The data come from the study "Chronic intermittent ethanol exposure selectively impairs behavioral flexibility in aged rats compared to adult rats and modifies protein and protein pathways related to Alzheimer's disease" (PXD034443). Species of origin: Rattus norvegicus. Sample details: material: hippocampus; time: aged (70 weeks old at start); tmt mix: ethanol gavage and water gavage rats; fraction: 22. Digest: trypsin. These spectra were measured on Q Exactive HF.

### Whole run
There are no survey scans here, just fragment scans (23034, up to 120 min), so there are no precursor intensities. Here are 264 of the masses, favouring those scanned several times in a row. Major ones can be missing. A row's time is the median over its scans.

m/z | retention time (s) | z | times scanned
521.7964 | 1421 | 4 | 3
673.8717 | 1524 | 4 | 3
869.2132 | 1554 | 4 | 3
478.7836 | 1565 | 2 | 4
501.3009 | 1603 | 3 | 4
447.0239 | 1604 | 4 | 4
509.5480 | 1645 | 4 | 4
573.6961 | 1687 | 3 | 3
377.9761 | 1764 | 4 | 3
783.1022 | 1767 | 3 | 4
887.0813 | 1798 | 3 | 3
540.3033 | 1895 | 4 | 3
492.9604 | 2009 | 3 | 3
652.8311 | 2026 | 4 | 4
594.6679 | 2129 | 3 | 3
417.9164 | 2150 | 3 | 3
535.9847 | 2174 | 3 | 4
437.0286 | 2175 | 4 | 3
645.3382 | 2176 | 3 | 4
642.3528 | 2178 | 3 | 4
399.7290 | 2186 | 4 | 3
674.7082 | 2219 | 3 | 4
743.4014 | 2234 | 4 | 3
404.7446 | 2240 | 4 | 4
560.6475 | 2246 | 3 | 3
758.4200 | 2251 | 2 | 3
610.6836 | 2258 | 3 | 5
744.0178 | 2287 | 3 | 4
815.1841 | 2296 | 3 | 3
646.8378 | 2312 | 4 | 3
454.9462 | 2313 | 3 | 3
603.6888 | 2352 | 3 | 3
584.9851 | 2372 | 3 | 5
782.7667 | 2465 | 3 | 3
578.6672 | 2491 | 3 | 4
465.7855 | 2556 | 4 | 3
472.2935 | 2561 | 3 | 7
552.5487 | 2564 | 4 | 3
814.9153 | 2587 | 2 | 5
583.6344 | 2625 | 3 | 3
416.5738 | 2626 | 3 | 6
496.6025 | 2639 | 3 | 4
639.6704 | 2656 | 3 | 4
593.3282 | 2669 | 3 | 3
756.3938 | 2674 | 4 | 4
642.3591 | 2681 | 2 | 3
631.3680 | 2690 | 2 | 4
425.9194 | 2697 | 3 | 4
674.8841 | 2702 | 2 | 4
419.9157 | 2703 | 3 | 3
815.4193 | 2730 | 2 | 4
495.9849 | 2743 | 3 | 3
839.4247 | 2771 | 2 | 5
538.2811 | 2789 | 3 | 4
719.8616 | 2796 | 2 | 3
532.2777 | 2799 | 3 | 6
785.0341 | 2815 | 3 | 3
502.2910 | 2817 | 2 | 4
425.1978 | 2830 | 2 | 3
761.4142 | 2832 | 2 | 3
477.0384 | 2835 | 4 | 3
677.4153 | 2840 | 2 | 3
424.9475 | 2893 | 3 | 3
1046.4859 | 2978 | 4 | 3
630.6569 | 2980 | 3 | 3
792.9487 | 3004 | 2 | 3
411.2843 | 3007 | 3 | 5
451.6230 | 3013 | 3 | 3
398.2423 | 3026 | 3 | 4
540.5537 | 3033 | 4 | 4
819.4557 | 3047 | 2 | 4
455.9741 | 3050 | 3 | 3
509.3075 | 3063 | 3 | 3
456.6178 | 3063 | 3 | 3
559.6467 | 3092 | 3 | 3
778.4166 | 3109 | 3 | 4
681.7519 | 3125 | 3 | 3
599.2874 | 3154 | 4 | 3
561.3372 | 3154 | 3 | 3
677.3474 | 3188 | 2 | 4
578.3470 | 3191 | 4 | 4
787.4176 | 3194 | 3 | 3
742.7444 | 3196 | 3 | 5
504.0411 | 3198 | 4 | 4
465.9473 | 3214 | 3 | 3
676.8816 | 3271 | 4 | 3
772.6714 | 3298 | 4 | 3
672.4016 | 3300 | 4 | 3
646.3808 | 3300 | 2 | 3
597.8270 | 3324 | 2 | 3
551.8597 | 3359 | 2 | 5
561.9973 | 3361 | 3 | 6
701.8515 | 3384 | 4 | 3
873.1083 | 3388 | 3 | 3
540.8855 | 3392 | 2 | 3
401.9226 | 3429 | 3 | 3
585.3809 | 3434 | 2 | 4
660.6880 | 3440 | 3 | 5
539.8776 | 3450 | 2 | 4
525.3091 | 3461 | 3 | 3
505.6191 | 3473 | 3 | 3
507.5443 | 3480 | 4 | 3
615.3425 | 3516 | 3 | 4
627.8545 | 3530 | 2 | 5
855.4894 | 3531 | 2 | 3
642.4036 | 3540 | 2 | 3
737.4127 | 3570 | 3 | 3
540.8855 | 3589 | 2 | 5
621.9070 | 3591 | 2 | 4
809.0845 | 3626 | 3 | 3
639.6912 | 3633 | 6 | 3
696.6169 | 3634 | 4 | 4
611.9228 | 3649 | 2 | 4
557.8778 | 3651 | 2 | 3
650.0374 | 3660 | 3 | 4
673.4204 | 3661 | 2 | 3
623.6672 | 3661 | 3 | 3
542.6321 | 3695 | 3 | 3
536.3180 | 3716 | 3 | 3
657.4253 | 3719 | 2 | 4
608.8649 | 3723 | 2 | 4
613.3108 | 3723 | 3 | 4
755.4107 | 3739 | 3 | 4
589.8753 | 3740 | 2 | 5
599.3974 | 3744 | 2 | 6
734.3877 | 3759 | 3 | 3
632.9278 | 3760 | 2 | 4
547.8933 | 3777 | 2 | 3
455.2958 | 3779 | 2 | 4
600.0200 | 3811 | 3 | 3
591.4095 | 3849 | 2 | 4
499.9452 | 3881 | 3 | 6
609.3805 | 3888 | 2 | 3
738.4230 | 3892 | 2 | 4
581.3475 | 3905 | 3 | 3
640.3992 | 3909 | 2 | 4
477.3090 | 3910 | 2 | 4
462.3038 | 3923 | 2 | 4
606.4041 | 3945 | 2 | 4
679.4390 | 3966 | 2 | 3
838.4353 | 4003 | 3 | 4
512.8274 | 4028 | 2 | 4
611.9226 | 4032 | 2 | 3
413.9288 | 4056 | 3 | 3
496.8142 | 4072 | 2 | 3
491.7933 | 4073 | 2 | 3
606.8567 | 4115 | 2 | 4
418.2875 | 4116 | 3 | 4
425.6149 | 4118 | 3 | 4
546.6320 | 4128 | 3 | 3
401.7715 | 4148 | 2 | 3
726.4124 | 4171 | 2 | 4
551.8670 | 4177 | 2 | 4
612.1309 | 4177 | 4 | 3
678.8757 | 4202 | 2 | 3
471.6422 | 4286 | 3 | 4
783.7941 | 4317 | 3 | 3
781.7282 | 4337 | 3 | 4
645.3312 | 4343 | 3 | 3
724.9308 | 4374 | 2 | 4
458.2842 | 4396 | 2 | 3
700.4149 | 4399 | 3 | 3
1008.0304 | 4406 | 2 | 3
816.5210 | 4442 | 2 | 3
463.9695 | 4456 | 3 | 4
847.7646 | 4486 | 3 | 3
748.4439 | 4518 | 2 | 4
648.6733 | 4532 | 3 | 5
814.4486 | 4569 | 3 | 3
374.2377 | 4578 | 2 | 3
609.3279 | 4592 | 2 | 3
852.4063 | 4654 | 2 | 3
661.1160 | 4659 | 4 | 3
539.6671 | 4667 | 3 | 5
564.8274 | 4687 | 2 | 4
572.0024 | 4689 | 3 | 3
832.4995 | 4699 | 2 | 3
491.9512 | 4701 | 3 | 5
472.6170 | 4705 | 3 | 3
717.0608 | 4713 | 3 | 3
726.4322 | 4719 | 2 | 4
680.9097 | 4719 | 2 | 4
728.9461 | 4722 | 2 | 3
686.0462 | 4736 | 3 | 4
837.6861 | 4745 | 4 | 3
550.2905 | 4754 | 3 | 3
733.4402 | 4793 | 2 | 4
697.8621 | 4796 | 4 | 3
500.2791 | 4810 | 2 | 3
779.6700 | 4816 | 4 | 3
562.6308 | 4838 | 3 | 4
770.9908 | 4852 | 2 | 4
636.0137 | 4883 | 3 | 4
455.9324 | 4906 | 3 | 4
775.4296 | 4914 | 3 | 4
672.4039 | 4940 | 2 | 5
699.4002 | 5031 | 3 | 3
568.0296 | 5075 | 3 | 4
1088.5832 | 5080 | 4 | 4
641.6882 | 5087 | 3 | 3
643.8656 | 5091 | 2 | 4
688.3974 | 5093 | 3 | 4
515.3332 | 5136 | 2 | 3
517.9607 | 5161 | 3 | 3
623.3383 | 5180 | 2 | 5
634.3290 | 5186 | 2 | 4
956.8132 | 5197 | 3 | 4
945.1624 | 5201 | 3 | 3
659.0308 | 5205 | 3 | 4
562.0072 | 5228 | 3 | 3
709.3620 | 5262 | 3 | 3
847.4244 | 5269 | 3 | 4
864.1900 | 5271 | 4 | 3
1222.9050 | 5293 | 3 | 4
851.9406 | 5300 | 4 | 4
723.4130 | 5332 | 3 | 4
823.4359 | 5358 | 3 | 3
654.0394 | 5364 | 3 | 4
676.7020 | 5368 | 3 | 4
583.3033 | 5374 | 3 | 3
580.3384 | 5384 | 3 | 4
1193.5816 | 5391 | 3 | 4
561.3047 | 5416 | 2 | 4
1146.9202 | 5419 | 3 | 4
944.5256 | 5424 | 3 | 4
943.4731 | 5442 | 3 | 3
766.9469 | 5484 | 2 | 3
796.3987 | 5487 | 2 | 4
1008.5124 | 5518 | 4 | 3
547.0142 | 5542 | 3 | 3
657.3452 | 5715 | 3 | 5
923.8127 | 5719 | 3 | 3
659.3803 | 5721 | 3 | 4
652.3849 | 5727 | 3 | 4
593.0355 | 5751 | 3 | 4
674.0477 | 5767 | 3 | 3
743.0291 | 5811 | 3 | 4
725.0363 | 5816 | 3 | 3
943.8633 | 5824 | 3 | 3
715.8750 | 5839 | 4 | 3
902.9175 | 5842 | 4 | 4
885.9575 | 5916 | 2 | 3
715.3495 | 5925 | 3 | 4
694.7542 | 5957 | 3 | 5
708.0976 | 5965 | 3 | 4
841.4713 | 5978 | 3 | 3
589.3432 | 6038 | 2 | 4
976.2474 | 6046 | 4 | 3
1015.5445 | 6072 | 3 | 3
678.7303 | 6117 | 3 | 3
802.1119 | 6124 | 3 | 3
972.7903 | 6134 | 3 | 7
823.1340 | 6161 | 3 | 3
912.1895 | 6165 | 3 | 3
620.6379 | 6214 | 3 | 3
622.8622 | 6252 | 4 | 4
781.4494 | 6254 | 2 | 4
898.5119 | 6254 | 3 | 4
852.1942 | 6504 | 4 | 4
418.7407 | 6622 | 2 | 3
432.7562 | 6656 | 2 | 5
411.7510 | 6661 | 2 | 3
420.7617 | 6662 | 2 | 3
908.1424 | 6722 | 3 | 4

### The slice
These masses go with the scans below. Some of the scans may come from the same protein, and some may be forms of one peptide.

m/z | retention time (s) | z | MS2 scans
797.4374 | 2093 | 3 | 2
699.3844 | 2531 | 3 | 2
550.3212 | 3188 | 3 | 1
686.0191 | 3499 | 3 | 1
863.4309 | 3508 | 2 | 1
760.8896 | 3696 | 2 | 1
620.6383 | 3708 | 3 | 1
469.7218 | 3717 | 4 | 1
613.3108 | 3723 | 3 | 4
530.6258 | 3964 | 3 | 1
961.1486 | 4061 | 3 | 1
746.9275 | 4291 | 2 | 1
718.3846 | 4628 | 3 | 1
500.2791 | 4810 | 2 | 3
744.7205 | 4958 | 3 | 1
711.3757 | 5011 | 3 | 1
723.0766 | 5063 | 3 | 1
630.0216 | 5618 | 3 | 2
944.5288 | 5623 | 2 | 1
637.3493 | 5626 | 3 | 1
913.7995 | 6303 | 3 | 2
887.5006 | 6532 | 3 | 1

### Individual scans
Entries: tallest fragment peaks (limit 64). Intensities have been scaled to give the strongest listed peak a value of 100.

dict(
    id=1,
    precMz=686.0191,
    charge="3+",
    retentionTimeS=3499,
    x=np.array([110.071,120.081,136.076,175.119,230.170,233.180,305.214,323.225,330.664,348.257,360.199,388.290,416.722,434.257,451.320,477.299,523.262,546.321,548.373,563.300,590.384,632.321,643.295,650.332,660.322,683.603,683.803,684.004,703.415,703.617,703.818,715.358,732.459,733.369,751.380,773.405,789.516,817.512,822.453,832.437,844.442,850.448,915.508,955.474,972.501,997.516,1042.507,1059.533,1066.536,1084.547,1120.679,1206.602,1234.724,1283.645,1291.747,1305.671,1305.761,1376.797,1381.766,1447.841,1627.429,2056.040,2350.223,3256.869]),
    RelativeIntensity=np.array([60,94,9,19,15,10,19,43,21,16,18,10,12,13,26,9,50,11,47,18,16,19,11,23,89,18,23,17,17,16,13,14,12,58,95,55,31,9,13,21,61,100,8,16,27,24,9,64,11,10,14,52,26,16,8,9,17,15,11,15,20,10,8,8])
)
Ion assignments:
mz,ion
175.119,y1
360.199,y3
523.262,y4
660.322,y5
330.664,y5++
773.405,y6
844.442,y7
972.501,y8
1059.533,y9
1206.602,y10
1305.671,y11
434.257,b1
563.300,b2
650.332,b3
751.380,b4
850.448,b5
997.516,b6
1084.547,b7
1283.645,b9
643.295,y5-NH3
955.474,y8-NH3
1042.507,y9-NH3
632.321,b3-H2O
733.369,b4-H2O
832.437,b5-H2O
1066.536,b7-H2O
822.453,a5
2056.040,p
110.071,immonium H
120.081,immonium F
136.076,immonium Y
305.214,cleaved tag
Ranking:
- (tmtpro)-EESTVFSQAIHYANR (confidence 0.99)
Protein: SET binding factor 1 (Sbf1, M0RAP5)

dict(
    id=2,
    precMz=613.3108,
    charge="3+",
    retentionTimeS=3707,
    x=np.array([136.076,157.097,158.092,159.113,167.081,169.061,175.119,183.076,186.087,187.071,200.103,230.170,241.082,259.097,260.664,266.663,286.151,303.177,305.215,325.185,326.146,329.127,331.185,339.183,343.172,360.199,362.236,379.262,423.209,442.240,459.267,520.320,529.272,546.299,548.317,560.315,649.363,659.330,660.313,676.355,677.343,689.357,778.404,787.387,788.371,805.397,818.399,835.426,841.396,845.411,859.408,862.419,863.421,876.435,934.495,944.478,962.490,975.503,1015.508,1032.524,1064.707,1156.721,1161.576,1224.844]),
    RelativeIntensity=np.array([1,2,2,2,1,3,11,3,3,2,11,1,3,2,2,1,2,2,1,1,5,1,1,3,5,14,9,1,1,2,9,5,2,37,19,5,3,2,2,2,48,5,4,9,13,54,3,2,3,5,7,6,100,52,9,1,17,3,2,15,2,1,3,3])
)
Ion assignments:
mz,ion
175.119,y1
303.177,y2
360.199,y3
459.267,y4
546.299,y5
677.343,y6
805.397,y7
876.435,y8
975.503,y9
1032.524,y10
362.236,b1
548.317,b2
863.421,b5
962.490,b6
1161.576,b8
158.092,y1-NH3
286.151,y2-NH3
343.172,y3-NH3
442.240,y4-NH3
529.272,y5-NH3
659.330,y6-H2O
660.313,y6-NH3
787.387,y7-H2O
788.371,y7-NH3
859.408,y8-NH3
845.411,b5-H2O
944.478,b6-H2O
1015.508,b7-H2O
520.320,a2
649.363,a3
835.426,a5
934.495,a6
157.097,internal-GV
169.061,internal-EG-H2O
186.087,internal-GQ
187.071,internal-EG
200.103,internal-AQ
305.215,cleaved tag
Ranking:
- (tmtpro)-GWEEGVAQMSVGQR (confidence 0.99)
Protein: Peptidyl-prolyl cis-trans isomerase FKBP1A (Fkbp1a, Q62658)

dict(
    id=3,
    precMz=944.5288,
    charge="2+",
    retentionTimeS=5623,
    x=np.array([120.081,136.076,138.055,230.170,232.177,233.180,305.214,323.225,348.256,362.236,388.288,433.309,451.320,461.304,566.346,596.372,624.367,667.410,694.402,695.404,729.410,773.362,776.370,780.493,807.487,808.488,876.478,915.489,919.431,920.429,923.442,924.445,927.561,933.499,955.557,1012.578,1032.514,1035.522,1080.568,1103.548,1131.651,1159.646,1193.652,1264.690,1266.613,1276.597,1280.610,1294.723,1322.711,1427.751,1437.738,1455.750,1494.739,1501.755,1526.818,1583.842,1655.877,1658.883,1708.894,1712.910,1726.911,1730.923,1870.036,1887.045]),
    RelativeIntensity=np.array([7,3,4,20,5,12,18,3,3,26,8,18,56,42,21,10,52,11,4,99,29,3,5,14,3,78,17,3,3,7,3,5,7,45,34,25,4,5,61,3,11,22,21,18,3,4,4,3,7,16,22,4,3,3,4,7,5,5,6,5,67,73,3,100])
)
Ion assignments:
mz,ion
451.320,y1
566.346,y2
729.410,y3
876.478,y4
933.499,y5
1080.568,y6
1193.652,y7
1264.690,y8
1427.751,y9
1526.818,y10
362.236,b1
461.304,b2
624.367,b3
695.404,b4
808.488,b5
955.557,b6
1012.578,b7
1159.646,b8
1322.711,b9
1437.738,b10
915.489,y5-H2O
433.309,a2
596.372,a3
667.410,a4
780.493,a5
927.561,a6
1131.651,a8
1294.723,a9
120.081,immonium F
136.076,immonium Y
305.214,cleaved tag
Ranking:
- (tmtpro)-GVYAIFGFYDK(tmtpro) (confidence 0.99)
Protein: Glutamate receptor 2 (Gria2, P19491)

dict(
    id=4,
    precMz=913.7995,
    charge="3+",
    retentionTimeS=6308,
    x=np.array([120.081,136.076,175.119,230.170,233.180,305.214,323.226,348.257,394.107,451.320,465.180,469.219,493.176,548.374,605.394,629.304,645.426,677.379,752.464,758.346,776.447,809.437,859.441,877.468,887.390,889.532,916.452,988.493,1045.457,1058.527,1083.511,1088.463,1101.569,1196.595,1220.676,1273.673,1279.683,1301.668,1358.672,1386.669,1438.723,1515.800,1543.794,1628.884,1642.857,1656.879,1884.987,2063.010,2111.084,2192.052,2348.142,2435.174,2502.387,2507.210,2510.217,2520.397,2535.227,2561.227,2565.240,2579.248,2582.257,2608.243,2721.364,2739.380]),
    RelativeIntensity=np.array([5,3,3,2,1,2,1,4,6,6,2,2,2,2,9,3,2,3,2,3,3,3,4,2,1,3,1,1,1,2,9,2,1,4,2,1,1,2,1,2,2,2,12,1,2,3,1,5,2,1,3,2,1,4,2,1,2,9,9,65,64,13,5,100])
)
Ion assignments:
mz,ion
175.119,y1
629.304,y5
758.346,y6
887.390,y7
1083.511,y9
1196.595,y10
1438.723,y12
2063.010,y17
2192.052,y18
2348.142,y20
677.379,b4
776.447,b5
889.532,b6
1301.668,b9
1543.794,b11
1656.879,b12
2111.084,b16
1273.673,a9
1515.800,a11
1628.884,a12
2739.380,p
120.081,immonium F
136.076,immonium Y
305.214,cleaved tag
Ranking:
- (tmtpro)-SGVEVLFNELEIPVEEYSFGR, carrying a sodium ion in place of a proton (+21.982 Da) at an undetermined site (confidence 0.90)
Protein: Unconventional myosin-Ib (Myo1b, Q05096)

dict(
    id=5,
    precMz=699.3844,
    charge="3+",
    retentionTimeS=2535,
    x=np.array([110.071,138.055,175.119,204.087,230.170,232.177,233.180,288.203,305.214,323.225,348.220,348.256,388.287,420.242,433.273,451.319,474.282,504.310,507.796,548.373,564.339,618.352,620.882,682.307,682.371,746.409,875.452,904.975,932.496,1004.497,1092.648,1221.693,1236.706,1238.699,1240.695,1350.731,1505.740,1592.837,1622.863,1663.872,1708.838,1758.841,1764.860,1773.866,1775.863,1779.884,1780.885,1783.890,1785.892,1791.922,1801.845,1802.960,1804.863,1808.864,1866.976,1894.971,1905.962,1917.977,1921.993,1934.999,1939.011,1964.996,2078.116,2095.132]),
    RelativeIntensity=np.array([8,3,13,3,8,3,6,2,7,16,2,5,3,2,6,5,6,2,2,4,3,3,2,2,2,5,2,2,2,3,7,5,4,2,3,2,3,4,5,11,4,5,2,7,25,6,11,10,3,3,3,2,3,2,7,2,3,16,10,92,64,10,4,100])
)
Ion assignments:
mz,ion
175.119,y1
288.203,y2
474.282,y3
1092.648,y6
1221.693,y7
1350.731,y8
1592.837,y10
1663.872,y11
433.273,b1
504.310,b2
618.352,b3
746.409,b4
875.452,b5
1004.497,b6
1622.863,b9
904.975,b10++
1791.922,b10-NH3
305.214,cleaved tag
Ranking:
- (tmtpro)-QANQEEGK(tmtpro)EWLR (confidence 0.99)
Protein: Neuron navigator 3 (Nav3, A0A8I6ANV3)

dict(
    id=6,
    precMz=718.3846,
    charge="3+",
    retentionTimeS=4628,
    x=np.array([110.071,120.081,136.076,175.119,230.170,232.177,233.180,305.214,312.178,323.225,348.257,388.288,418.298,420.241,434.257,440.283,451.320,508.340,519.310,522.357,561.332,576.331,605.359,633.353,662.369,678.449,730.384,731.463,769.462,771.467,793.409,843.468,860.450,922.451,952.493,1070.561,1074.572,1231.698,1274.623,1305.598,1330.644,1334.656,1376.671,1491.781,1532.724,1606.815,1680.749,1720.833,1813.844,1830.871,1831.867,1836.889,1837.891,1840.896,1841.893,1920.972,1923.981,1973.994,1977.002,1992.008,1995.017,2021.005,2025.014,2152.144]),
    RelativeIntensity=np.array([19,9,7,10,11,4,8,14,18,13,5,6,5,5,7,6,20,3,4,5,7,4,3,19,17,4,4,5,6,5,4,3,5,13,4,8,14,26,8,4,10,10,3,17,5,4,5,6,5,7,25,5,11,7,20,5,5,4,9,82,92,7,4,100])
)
Ion assignments:
mz,ion
451.320,y1
522.357,y2
678.449,y4
605.359,y9++
1491.781,y11
1606.815,y12
860.450,y13++
434.257,b1
662.369,b3
793.409,b4
1305.598,b8
1532.724,b11
136.076,immonium Y
305.214,cleaved tag
Ranking:
- (tmtpro)-ELDMEPYTVAGVAK(tmtpro) with a sodium ion in place of a proton (+21.982 Da) (unlocalised) (confidence 0.40)
Protein: ubiquitinyl hydrolase 1 (Usp9x, A0A0G2K2C7), if the peptide is right

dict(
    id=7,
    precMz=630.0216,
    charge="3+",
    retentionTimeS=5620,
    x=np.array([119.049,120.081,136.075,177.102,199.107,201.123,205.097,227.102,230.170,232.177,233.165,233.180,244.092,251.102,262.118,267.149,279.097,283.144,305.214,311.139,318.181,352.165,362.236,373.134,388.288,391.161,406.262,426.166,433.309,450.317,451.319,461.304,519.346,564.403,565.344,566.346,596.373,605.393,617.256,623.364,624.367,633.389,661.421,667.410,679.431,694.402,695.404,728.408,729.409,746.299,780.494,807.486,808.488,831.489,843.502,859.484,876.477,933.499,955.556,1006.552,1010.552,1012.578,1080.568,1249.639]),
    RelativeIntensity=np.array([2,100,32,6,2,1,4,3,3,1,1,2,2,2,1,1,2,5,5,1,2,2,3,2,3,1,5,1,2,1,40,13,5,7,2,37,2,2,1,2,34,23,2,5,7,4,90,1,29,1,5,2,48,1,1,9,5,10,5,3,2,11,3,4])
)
The same neutral mass as scan 3, at another charge and at about the same time. Shared peaks include that scan's b6, b7, y1, y2, y3, y4, y5 and y6.
Ion assignments:
mz,ion
451.319,y1
566.346,y2
729.409,y3
876.477,y4
933.499,y5
1080.568,y6
362.236,b1
461.304,b2
624.367,b3
695.404,b4
808.488,b5
955.556,b6
1012.578,b7
433.309,a2
596.373,a3
667.410,a4
780.494,a5
177.102,internal-FG-CO
205.097,internal-FG
251.102,internal-YD-CO
279.097,internal-YD
283.144,internal-FY-CO
311.139,internal-FY
318.181,internal-IFG
352.165,internal-FGF
426.166,internal-FYD
120.081,immonium F
136.075,immonium Y
305.214,cleaved tag
Ranking:
- (tmtpro)-GVYAIFGFYDK(tmtpro) (confidence 0.99)
Protein: Glutamate receptor 2 (Gria2, P19491)

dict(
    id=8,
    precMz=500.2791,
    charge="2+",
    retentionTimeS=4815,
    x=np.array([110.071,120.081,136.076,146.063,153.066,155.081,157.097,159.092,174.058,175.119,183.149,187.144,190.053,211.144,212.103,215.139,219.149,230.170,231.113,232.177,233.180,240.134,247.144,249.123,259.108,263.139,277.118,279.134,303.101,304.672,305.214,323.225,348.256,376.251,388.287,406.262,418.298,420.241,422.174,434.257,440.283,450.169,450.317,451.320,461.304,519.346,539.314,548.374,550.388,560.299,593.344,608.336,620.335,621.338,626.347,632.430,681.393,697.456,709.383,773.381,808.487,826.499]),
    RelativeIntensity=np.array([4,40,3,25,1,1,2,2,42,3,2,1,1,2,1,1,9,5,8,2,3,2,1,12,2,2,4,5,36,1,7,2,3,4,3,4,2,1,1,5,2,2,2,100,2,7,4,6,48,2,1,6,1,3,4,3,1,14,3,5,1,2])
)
Ion assignments: no ion series assigned
Ranking: unidentified

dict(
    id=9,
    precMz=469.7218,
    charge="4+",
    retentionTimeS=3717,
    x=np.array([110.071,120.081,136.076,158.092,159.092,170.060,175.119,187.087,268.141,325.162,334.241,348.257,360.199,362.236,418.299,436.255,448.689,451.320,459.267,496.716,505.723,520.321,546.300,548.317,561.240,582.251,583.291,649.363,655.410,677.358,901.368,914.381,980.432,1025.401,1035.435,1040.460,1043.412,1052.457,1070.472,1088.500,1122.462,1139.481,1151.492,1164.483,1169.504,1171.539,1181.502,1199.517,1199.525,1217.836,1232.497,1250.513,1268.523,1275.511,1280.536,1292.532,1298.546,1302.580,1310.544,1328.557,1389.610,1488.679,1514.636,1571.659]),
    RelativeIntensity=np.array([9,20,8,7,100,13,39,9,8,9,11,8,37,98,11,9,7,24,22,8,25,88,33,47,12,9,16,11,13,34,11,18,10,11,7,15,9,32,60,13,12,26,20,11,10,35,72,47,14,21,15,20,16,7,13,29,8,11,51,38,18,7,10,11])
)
Relative to scan 2, the neutral mass is about 37.95 Da heavier. Shared peaks include that scan's b1, b2, y1, y3, y4 and y5. Moved by the same mass: scan 2's b5 to 901.368, b8 to 1199.525.
Ion assignments:
mz,ion
175.119,y1
360.199,y3
459.267,y4
546.300,y5
1199.517,y11
1328.557,y12
1514.636,y13
362.236,b1
548.317,b2
677.358,b3
901.368,b5
1199.525,b8
158.092,y1-NH3
1310.544,y12-H2O
334.241,a1
520.321,a2
649.363,a3
1171.539,a8
159.092,immonium W
Ranking:
- (tmtpro)-GWEEGVAQMSVGQR, carrying a calcium ion in place of two protons (+37.947 Da) at an undetermined site (confidence 0.90)
Protein: Peptidyl-prolyl cis-trans isomerase FKBP1A (Fkbp1a, Q62658)

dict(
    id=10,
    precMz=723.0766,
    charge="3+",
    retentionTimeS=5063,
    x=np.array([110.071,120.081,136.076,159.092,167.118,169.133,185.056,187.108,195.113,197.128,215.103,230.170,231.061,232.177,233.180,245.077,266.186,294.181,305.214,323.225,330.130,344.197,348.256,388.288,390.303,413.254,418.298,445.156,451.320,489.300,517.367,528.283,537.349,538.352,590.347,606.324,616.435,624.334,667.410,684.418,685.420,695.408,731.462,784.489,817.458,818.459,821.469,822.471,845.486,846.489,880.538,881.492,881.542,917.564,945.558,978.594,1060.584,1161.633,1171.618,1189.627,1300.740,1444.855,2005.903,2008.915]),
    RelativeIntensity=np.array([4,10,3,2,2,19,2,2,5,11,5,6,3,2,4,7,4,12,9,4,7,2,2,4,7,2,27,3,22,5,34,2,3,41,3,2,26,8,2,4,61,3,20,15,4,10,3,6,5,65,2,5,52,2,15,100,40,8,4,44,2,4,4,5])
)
Ion assignments:
mz,ion
451.320,y1
538.352,y2
685.420,y3
784.489,y4
881.542,y5
978.594,y6
418.298,b1
517.367,b2
616.435,b3
731.462,b4
846.489,b5
945.558,b6
1060.584,b7
1189.627,b8
667.410,y3-H2O
1171.618,b8-H2O
390.303,a1
917.564,a6
1161.633,a8
167.118,internal-PP-CO
169.133,internal-PV-CO
187.108,internal-VD-CO
195.113,internal-PP
197.128,internal-PV
215.103,internal-VD
231.061,internal-DD
245.077,internal-DE
294.181,internal-PPV
330.130,internal-VDD
344.197,internal-PVF
445.156,internal-DDVD
528.283,internal-PPVFS
120.081,immonium F
305.214,cleaved tag
Ranking:
- (tmtpro)-IVVDDVDEPPVFSK(tmtpro) (confidence 0.99)
Protein: Cadherin-6 (Cdh6, P55280)

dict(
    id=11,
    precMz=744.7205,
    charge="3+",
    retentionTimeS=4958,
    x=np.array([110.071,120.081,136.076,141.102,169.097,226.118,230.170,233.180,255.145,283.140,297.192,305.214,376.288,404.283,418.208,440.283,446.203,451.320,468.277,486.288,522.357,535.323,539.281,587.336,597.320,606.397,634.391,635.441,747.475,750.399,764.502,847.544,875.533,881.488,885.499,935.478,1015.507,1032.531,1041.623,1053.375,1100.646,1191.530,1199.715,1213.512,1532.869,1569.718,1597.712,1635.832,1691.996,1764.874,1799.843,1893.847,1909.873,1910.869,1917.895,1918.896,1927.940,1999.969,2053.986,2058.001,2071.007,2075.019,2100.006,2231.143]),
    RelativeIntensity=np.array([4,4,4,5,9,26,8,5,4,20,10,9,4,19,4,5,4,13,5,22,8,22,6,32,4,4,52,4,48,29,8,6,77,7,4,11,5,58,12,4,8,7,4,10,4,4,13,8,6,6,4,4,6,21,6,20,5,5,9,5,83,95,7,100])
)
Ion assignments:
mz,ion
451.320,y1
522.357,y2
635.441,y3
1041.623,y7
1635.832,y12
1764.874,y13
468.277,b1
597.320,b2
1191.530,b7
1597.712,b11
440.283,a1
1569.718,a11
136.076,immonium Y
305.214,cleaved tag
Ranking:
- (tmtpro)-YEGYC(cam)VDLAAEIAK(tmtpro), carrying a sodium ion in place of a proton (+21.982 Da) at an undetermined site (confidence 0.40)
Protein: Glutamate receptor 2 (Gria2, P19491), if the peptide is right

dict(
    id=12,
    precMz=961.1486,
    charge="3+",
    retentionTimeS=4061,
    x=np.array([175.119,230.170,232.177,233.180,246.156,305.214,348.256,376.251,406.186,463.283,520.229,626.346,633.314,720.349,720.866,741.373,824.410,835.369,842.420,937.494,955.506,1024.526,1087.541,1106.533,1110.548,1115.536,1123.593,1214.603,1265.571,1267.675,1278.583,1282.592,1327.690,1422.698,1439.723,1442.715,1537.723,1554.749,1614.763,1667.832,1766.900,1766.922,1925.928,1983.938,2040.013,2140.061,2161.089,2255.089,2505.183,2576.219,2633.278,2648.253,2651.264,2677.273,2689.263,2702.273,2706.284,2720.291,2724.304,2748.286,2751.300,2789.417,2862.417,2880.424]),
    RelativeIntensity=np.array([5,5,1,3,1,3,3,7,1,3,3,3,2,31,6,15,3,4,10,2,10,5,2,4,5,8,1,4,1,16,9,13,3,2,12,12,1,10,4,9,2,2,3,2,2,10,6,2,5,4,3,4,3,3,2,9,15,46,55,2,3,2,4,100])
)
Ion assignments:
mz,ion
175.119,y1
246.156,y2
406.186,y3
520.229,y4
633.314,y5
720.349,y6
835.369,y7
1267.675,y8
1439.723,y10
1554.749,y11
1667.832,y12
1766.900,y13
2040.013,y15
376.251,b1
463.283,b2
626.346,b3
741.373,b4
842.420,b5
955.506,b6
1115.536,b7
1214.603,b8
1327.690,b9
1442.715,b10
1614.763,b12
1422.698,y10-NH3
1537.723,y11-NH3
824.410,b5-H2O
937.494,b6-H2O
348.256,a1
1087.541,a7
305.214,cleaved tag
Ranking:
- (tmtpro)-ASYDTLC(cam)VLDGDK(tmtpro)DSINC(cam)AR (confidence 0.99)
Protein: ubiquitinyl hydrolase 1 (Usp9x, A0A0G2K2C7)

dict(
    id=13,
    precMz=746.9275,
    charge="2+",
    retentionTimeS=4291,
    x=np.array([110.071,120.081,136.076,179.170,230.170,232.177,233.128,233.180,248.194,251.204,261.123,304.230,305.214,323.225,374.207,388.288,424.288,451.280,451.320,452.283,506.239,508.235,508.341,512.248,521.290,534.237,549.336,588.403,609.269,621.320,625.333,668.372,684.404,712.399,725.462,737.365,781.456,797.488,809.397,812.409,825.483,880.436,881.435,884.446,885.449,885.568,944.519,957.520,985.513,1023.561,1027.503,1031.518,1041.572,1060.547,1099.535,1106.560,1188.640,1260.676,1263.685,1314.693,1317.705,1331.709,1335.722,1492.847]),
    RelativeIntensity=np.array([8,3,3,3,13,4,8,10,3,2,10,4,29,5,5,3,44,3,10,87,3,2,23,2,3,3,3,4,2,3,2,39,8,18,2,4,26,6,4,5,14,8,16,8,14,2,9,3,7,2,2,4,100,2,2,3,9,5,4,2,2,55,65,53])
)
Ion assignments:
mz,ion
451.320,y1
508.341,y2
668.372,y3
781.456,y4
944.519,y5
1041.572,y6
521.290,y6++
452.283,b1
549.336,b2
712.399,b3
825.483,b4
985.513,b5
424.288,a1
684.404,a3
797.488,a4
957.520,a5
1492.847,p
233.128,internal-PY-CO
261.123,internal-PY
374.207,internal-PYL
534.237,internal-PYLC(cam)
120.081,immonium F
136.076,immonium Y
305.214,cleaved tag
Ranking:
- (tmtpro)-FPYLC(cam)GK(tmtpro) (confidence 0.99)
Protein: Sodium- and chloride-dependent GABA transporter 1 (Slc6a1, P23978)

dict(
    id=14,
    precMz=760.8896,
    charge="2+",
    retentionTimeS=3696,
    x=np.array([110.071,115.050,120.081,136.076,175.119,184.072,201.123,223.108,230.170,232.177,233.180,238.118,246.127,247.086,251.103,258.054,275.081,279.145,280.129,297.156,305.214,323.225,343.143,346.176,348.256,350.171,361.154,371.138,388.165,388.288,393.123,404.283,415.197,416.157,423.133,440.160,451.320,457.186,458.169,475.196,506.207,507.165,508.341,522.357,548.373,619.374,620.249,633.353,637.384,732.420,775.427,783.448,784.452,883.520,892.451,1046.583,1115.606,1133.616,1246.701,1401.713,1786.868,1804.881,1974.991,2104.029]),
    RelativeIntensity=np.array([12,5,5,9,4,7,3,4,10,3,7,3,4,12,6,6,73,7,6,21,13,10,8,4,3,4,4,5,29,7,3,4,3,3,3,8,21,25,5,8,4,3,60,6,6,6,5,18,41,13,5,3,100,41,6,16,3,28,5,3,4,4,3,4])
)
Ion assignments:
mz,ion
451.320,y1
508.341,y2
637.384,y3
784.452,y4
883.520,y5
1046.583,y6
1133.616,y7
1246.701,y8
275.081,b2
388.165,b3
475.196,b4
619.374,y3-H2O
1115.606,y7-H2O
258.054,b2-NH3
371.138,b3-NH3
457.186,b4-H2O
458.169,b4-NH3
620.249,b5-H2O
247.086,a2
201.123,internal-IS
223.108,internal-SY-CO
251.103,internal-SY
343.143,internal-C(cam)IS-H2O
350.171,internal-SYV
361.154,internal-C(cam)IS
120.081,immonium F
136.076,immonium Y
305.214,cleaved tag
Ranking:
- NC(cam)ISYVFEGK(tmtpro) (confidence 0.99)
Protein: SET binding factor 1 (Sbf1, M0RAP5)

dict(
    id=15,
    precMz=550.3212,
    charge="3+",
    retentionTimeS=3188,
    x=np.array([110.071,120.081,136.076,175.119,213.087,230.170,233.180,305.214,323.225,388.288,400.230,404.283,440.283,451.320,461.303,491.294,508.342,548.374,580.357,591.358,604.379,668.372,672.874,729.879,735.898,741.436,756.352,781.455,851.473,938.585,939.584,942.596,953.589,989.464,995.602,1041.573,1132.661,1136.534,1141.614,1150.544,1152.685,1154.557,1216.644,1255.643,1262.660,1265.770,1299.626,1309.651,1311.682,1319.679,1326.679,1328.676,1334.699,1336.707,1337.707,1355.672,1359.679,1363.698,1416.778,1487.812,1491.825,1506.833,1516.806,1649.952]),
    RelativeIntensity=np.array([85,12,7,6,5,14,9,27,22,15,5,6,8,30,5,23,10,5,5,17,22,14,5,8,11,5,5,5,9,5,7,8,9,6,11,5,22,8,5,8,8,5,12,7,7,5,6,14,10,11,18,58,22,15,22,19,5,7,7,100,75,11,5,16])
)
Against scan 13, the neutral mass is about 156.10 Da heavier. The peaks in common include that scan's y1, y2, y3, y4 and y6. Moved by the same mass: scan 13's b5 to 1141.614 (b6 here).
Ion assignments:
mz,ion
451.320,y1
508.342,y2
668.372,y3
781.455,y4
1041.573,y6
491.294,b5++
1141.614,b6
591.358,b2-NH3
851.473,b4-NH3
120.081,immonium F
136.076,immonium Y
305.214,cleaved tag
Ranking:
- (tmtpro)-RFPYLC(cam)GK(tmtpro) (confidence 0.90)
Protein: Sodium- and chloride-dependent GABA transporter 1 (Slc6a1, P23978)

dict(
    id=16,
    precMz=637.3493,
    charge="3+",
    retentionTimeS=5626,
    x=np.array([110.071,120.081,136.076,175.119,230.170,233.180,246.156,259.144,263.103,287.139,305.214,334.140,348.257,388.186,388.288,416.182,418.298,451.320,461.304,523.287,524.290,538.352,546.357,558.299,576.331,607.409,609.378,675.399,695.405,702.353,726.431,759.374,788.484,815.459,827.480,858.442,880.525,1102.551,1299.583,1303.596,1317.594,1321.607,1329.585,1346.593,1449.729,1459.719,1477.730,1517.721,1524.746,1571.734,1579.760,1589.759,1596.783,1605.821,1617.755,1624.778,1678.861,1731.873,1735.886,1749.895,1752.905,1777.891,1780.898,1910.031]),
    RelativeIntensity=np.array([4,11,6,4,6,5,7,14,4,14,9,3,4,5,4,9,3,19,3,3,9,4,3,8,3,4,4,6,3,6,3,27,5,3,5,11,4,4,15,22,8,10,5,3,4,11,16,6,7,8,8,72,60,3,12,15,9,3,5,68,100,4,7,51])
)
Ion assignments: no ion series assigned
Ranking: no confident match

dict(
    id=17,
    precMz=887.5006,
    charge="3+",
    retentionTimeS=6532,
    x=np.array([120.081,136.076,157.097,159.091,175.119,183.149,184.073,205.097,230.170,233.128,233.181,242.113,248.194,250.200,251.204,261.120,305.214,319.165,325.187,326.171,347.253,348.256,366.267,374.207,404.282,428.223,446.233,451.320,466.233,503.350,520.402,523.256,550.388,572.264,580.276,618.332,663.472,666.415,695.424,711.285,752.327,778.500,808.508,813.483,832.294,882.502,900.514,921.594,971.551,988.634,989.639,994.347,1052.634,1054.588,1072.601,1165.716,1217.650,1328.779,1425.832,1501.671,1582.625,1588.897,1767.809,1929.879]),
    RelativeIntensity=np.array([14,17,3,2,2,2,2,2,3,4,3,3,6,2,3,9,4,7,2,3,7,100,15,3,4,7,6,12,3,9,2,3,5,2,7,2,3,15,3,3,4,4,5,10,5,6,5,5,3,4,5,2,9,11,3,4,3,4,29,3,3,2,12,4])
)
Ion assignments:
mz,ion
175.119,y1
695.424,y5
808.508,y6
921.594,y7
1052.634,y8
1165.716,y9
1328.779,y10
1425.832,y11
1588.897,y12
404.282,b1
503.350,b2
666.415,b3
813.483,b4
900.514,b5
971.551,b6
1072.601,b7
882.502,b5-H2O
1054.588,b7-H2O
1217.650,b8-H2O
374.207,internal-PYI
618.332,internal-PYIML
120.081,immonium F
136.076,immonium Y
305.214,cleaved tag
Ranking:
- (tmtpro)-VVYFSATYPYIMLIILFFR (confidence 0.99)
Protein: Sodium- and chloride-dependent GABA transporter 1 (Slc6a1, P23978)

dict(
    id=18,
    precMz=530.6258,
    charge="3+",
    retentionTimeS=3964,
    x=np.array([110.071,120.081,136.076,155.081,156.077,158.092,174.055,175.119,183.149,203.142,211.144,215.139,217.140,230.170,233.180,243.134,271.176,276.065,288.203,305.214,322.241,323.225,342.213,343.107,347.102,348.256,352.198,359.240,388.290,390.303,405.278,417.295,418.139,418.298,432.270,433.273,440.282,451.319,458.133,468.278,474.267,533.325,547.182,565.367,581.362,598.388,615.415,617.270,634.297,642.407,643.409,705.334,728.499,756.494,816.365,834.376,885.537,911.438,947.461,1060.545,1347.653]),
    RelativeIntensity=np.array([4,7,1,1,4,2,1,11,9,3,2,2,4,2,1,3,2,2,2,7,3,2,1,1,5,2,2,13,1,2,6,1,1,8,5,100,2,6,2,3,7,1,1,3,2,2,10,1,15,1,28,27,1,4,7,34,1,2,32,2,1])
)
Ion assignments:
mz,ion
175.119,y1
288.203,y2
359.240,y3
474.267,y4
634.297,y5
705.334,y6
834.376,y7
947.461,y8
1060.545,y9
433.273,b1
643.409,b3
756.494,b4
885.537,b5
158.092,y1-NH3
271.176,y2-NH3
342.213,y3-NH3
617.270,y5-NH3
816.365,y7-H2O
405.278,a1
615.415,a3
728.499,a4
183.149,internal-PL-CO
211.144,internal-PL
215.139,internal-LE-CO
243.134,internal-LE
276.065,internal-C(cam)D
347.102,internal-AC(cam)D
418.139,internal-AC(cam)DA
305.214,cleaved tag
Ranking:
- (tmtpro)-QPLLEAC(cam)DALR (confidence 0.99)
Protein: cysteine--tRNA ligase (Cars2, A0A8I5ZXZ9)

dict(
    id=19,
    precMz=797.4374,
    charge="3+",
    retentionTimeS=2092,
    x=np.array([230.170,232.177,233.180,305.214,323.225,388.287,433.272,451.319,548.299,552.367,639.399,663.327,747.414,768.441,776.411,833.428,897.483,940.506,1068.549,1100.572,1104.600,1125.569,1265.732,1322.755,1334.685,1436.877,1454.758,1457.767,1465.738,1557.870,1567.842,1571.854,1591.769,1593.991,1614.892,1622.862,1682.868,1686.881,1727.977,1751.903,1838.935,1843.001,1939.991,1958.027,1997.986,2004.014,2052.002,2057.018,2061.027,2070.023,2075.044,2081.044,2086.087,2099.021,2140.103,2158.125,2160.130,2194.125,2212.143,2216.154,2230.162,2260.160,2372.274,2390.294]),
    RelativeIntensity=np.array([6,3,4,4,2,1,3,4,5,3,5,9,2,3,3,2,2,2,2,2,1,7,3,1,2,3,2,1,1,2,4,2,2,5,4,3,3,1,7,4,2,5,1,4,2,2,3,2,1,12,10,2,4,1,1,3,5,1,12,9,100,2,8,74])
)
Ion assignments:
mz,ion
451.319,y1
552.367,y2
639.399,y3
768.441,y4
897.483,y5
1068.549,y7
1125.569,y8
1557.870,y9
1614.892,y10
1727.977,y11
1843.001,y12
1958.027,y13
433.272,b1
548.299,b2
663.327,b3
776.411,b4
833.428,b5
1265.732,b6
1322.755,b7
747.414,b9++
1622.862,b10
1751.903,b11
1838.935,b12
1939.991,b13
2390.294,p
305.214,cleaved tag
Ranking:
- (tmtpro)-QDDLGK(tmtpro)GGNEESTK(tmtpro) (confidence 0.99)
Protein: Superoxide dismutase [Cu-Zn] (Sod1, P07632)

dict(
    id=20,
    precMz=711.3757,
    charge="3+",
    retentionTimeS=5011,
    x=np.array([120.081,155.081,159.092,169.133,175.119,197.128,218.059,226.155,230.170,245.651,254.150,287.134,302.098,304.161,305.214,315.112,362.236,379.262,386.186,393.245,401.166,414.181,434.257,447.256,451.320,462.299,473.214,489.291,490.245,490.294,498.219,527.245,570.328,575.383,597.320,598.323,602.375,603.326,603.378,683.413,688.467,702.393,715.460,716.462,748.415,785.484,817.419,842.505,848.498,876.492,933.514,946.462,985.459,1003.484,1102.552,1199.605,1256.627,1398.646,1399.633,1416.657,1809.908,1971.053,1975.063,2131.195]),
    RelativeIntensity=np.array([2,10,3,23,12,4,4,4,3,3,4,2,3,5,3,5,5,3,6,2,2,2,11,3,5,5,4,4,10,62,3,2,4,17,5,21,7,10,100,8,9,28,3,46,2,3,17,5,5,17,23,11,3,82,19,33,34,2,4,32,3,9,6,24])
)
Ion assignments:
mz,ion
175.119,y1
304.161,y2
490.245,y3
603.326,y4
702.393,y5
817.419,y6
946.462,y7
1003.484,y8
1102.552,y9
1199.605,y10
1256.627,y11
1416.657,y12
362.236,b1
490.294,b2
603.378,b3
716.462,b4
876.492,b5
933.514,b6
287.134,y2-NH3
473.214,y3-NH3
1398.646,y12-H2O
1399.633,y12-NH3
462.299,a2
575.383,a3
688.467,a4
848.498,a5
155.081,internal-GP
169.133,internal-PV-CO
197.128,internal-PV
218.059,internal-C(cam)G
254.150,internal-GPV
302.098,internal-GED
315.112,internal-C(cam)GP
401.166,internal-VGED
414.181,internal-C(cam)GPV
498.219,internal-PVGED
159.092,immonium W
305.214,cleaved tag
Ranking:
- (tmtpro)-GQLIC(cam)GPVGEDVLWER (confidence 0.99)
Protein: cysteine--tRNA ligase (Cars2, A0A8I5ZXZ9)

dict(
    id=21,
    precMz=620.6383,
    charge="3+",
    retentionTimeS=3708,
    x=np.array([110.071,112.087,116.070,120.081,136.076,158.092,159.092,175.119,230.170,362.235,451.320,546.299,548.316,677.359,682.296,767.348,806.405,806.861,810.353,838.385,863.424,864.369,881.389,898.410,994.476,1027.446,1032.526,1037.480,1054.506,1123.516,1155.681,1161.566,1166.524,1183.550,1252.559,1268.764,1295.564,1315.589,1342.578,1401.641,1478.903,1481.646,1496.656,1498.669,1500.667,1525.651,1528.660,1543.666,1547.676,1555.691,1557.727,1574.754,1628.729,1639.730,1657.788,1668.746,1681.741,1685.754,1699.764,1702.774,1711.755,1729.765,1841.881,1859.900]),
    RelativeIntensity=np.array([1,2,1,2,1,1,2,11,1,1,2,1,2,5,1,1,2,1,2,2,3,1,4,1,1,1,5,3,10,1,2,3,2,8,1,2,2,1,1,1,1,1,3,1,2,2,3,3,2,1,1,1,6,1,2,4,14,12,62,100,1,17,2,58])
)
Ion assignments: no ion series assigned
Ranking: no reliable match

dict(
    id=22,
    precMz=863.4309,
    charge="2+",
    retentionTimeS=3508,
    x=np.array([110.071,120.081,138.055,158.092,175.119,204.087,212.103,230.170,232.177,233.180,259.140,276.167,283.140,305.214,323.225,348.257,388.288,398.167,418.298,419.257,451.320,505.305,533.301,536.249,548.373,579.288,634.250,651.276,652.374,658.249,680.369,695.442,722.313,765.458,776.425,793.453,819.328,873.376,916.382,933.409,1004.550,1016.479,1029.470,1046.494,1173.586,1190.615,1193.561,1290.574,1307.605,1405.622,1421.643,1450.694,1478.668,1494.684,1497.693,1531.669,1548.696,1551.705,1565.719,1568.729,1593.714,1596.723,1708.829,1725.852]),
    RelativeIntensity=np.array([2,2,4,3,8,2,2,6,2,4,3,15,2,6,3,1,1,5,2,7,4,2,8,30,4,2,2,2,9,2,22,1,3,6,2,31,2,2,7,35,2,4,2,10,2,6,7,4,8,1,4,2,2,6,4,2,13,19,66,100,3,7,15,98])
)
Ion assignments:
mz,ion
175.119,y1
276.167,y2
536.249,y4
651.276,y5
722.313,y6
933.409,y8
1046.494,y9
1193.561,y10
1307.605,y11
419.257,b1
533.301,b2
680.369,b3
793.453,b4
1004.550,b6
1190.615,b8
1450.694,b10
158.092,y1-NH3
259.140,y2-NH3
634.250,y5-NH3
819.328,y7-NH3
916.382,y8-NH3
1029.470,y9-NH3
1290.574,y11-NH3
776.425,b4-NH3
1173.586,b8-NH3
505.305,a2
652.374,a3
765.458,a4
1725.852,p
283.140,internal-PNA
398.167,internal-PNAD
658.249,internal-PNADME
120.081,immonium F
305.214,cleaved tag
Ranking:
- (tmtpro)-NNFLPNADMETR (confidence 0.99)
Protein: ubiquitinyl hydrolase 1 (Usp9x, A0A0G2K2C7)

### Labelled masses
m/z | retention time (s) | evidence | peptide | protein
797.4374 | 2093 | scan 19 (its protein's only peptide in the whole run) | (tmtpro)-QDDLGK(tmtpro)GGNEESTK(tmtpro) | Sod1 (rests on one peptide)
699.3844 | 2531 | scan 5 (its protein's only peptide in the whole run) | (tmtpro)-QANQEEGK(tmtpro)EWLR | Nav3 (rests on one peptide)
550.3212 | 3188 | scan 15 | (tmtpro)-RFPYLC(cam)GK(tmtpro) | Slc6a1
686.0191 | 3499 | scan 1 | (tmtpro)-EESTVFSQAIHYANR | Sbf1
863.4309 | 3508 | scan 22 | (tmtpro)-NNFLPNADMETR | Usp9x
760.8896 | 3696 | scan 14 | NC(cam)ISYVFEGK(tmtpro) | Sbf1
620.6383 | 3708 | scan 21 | no label | -
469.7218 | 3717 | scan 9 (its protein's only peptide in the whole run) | (tmtpro)-GWEEGVAQMSVGQR with a calcium ion in place of two protons (+37.947 Da); the site is not settled | Fkbp1a (rests on one peptide)
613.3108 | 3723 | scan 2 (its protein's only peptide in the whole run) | (tmtpro)-GWEEGVAQMSVGQR | Fkbp1a (rests on one peptide)
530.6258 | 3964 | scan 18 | (tmtpro)-QPLLEAC(cam)DALR | Cars2
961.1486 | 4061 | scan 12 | (tmtpro)-ASYDTLC(cam)VLDGDK(tmtpro)DSINC(cam)AR | Usp9x
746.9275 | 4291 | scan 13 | (tmtpro)-FPYLC(cam)GK(tmtpro) | Slc6a1
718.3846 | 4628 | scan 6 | (tmtpro)-ELDMEPYTVAGVAK(tmtpro) plus a sodium ion in place of a proton (+21.982 Da), site not determined (only a guess) | Usp9x, if the peptide is right
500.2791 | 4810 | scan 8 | no label | -
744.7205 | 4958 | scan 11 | (tmtpro)-YEGYC(cam)VDLAAEIAK(tmtpro) plus a sodium ion in place of a proton (+21.982 Da), site not determined (only a guess) | Gria2, if the peptide is right
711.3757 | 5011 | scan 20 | (tmtpro)-GQLIC(cam)GPVGEDVLWER | Cars2
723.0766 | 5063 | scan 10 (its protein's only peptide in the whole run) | (tmtpro)-IVVDDVDEPPVFSK(tmtpro) | Cdh6 (rests on one peptide)
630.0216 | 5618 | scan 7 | (tmtpro)-GVYAIFGFYDK(tmtpro) | Gria2
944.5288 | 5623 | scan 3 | (tmtpro)-GVYAIFGFYDK(tmtpro) | Gria2
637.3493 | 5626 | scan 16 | no label | -
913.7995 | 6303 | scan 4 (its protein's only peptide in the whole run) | (tmtpro)-SGVEVLFNELEIPVEEYSFGR + a sodium ion in place of a proton (+21.982 Da) (site open) | Myo1b (rests on one peptide)
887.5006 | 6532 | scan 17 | (tmtpro)-VVYFSATYPYIMLIILFFR | Slc6a1

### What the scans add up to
- Scans 1 and 14: 2 peptides of SET binding factor 1 (Sbf1, M0RAP5). These scans cover residues 568-577 and 749-763 of its 1893 residues.
- Scans 12 and 22: 2 peptides of ubiquitinyl hydrolase 1 (Usp9x, A0A0G2K2C7). These scans cover residues 830-849 and 1138-1149 of its 2559 residues. Scan 6 may belong here too.
- Scans 13, 15 and 17: 3 peptides of Sodium- and chloride-dependent GABA transporter 1 (Slc6a1, P23978). These scans cover residues 69-76 and 239-257 of its 599 residues.
- Scans 18 and 20: 2 peptides of cysteine--tRNA ligase (Cars2, A0A8I5ZXZ9). These scans cover residues 442-457 and 579-589 of its 626 residues.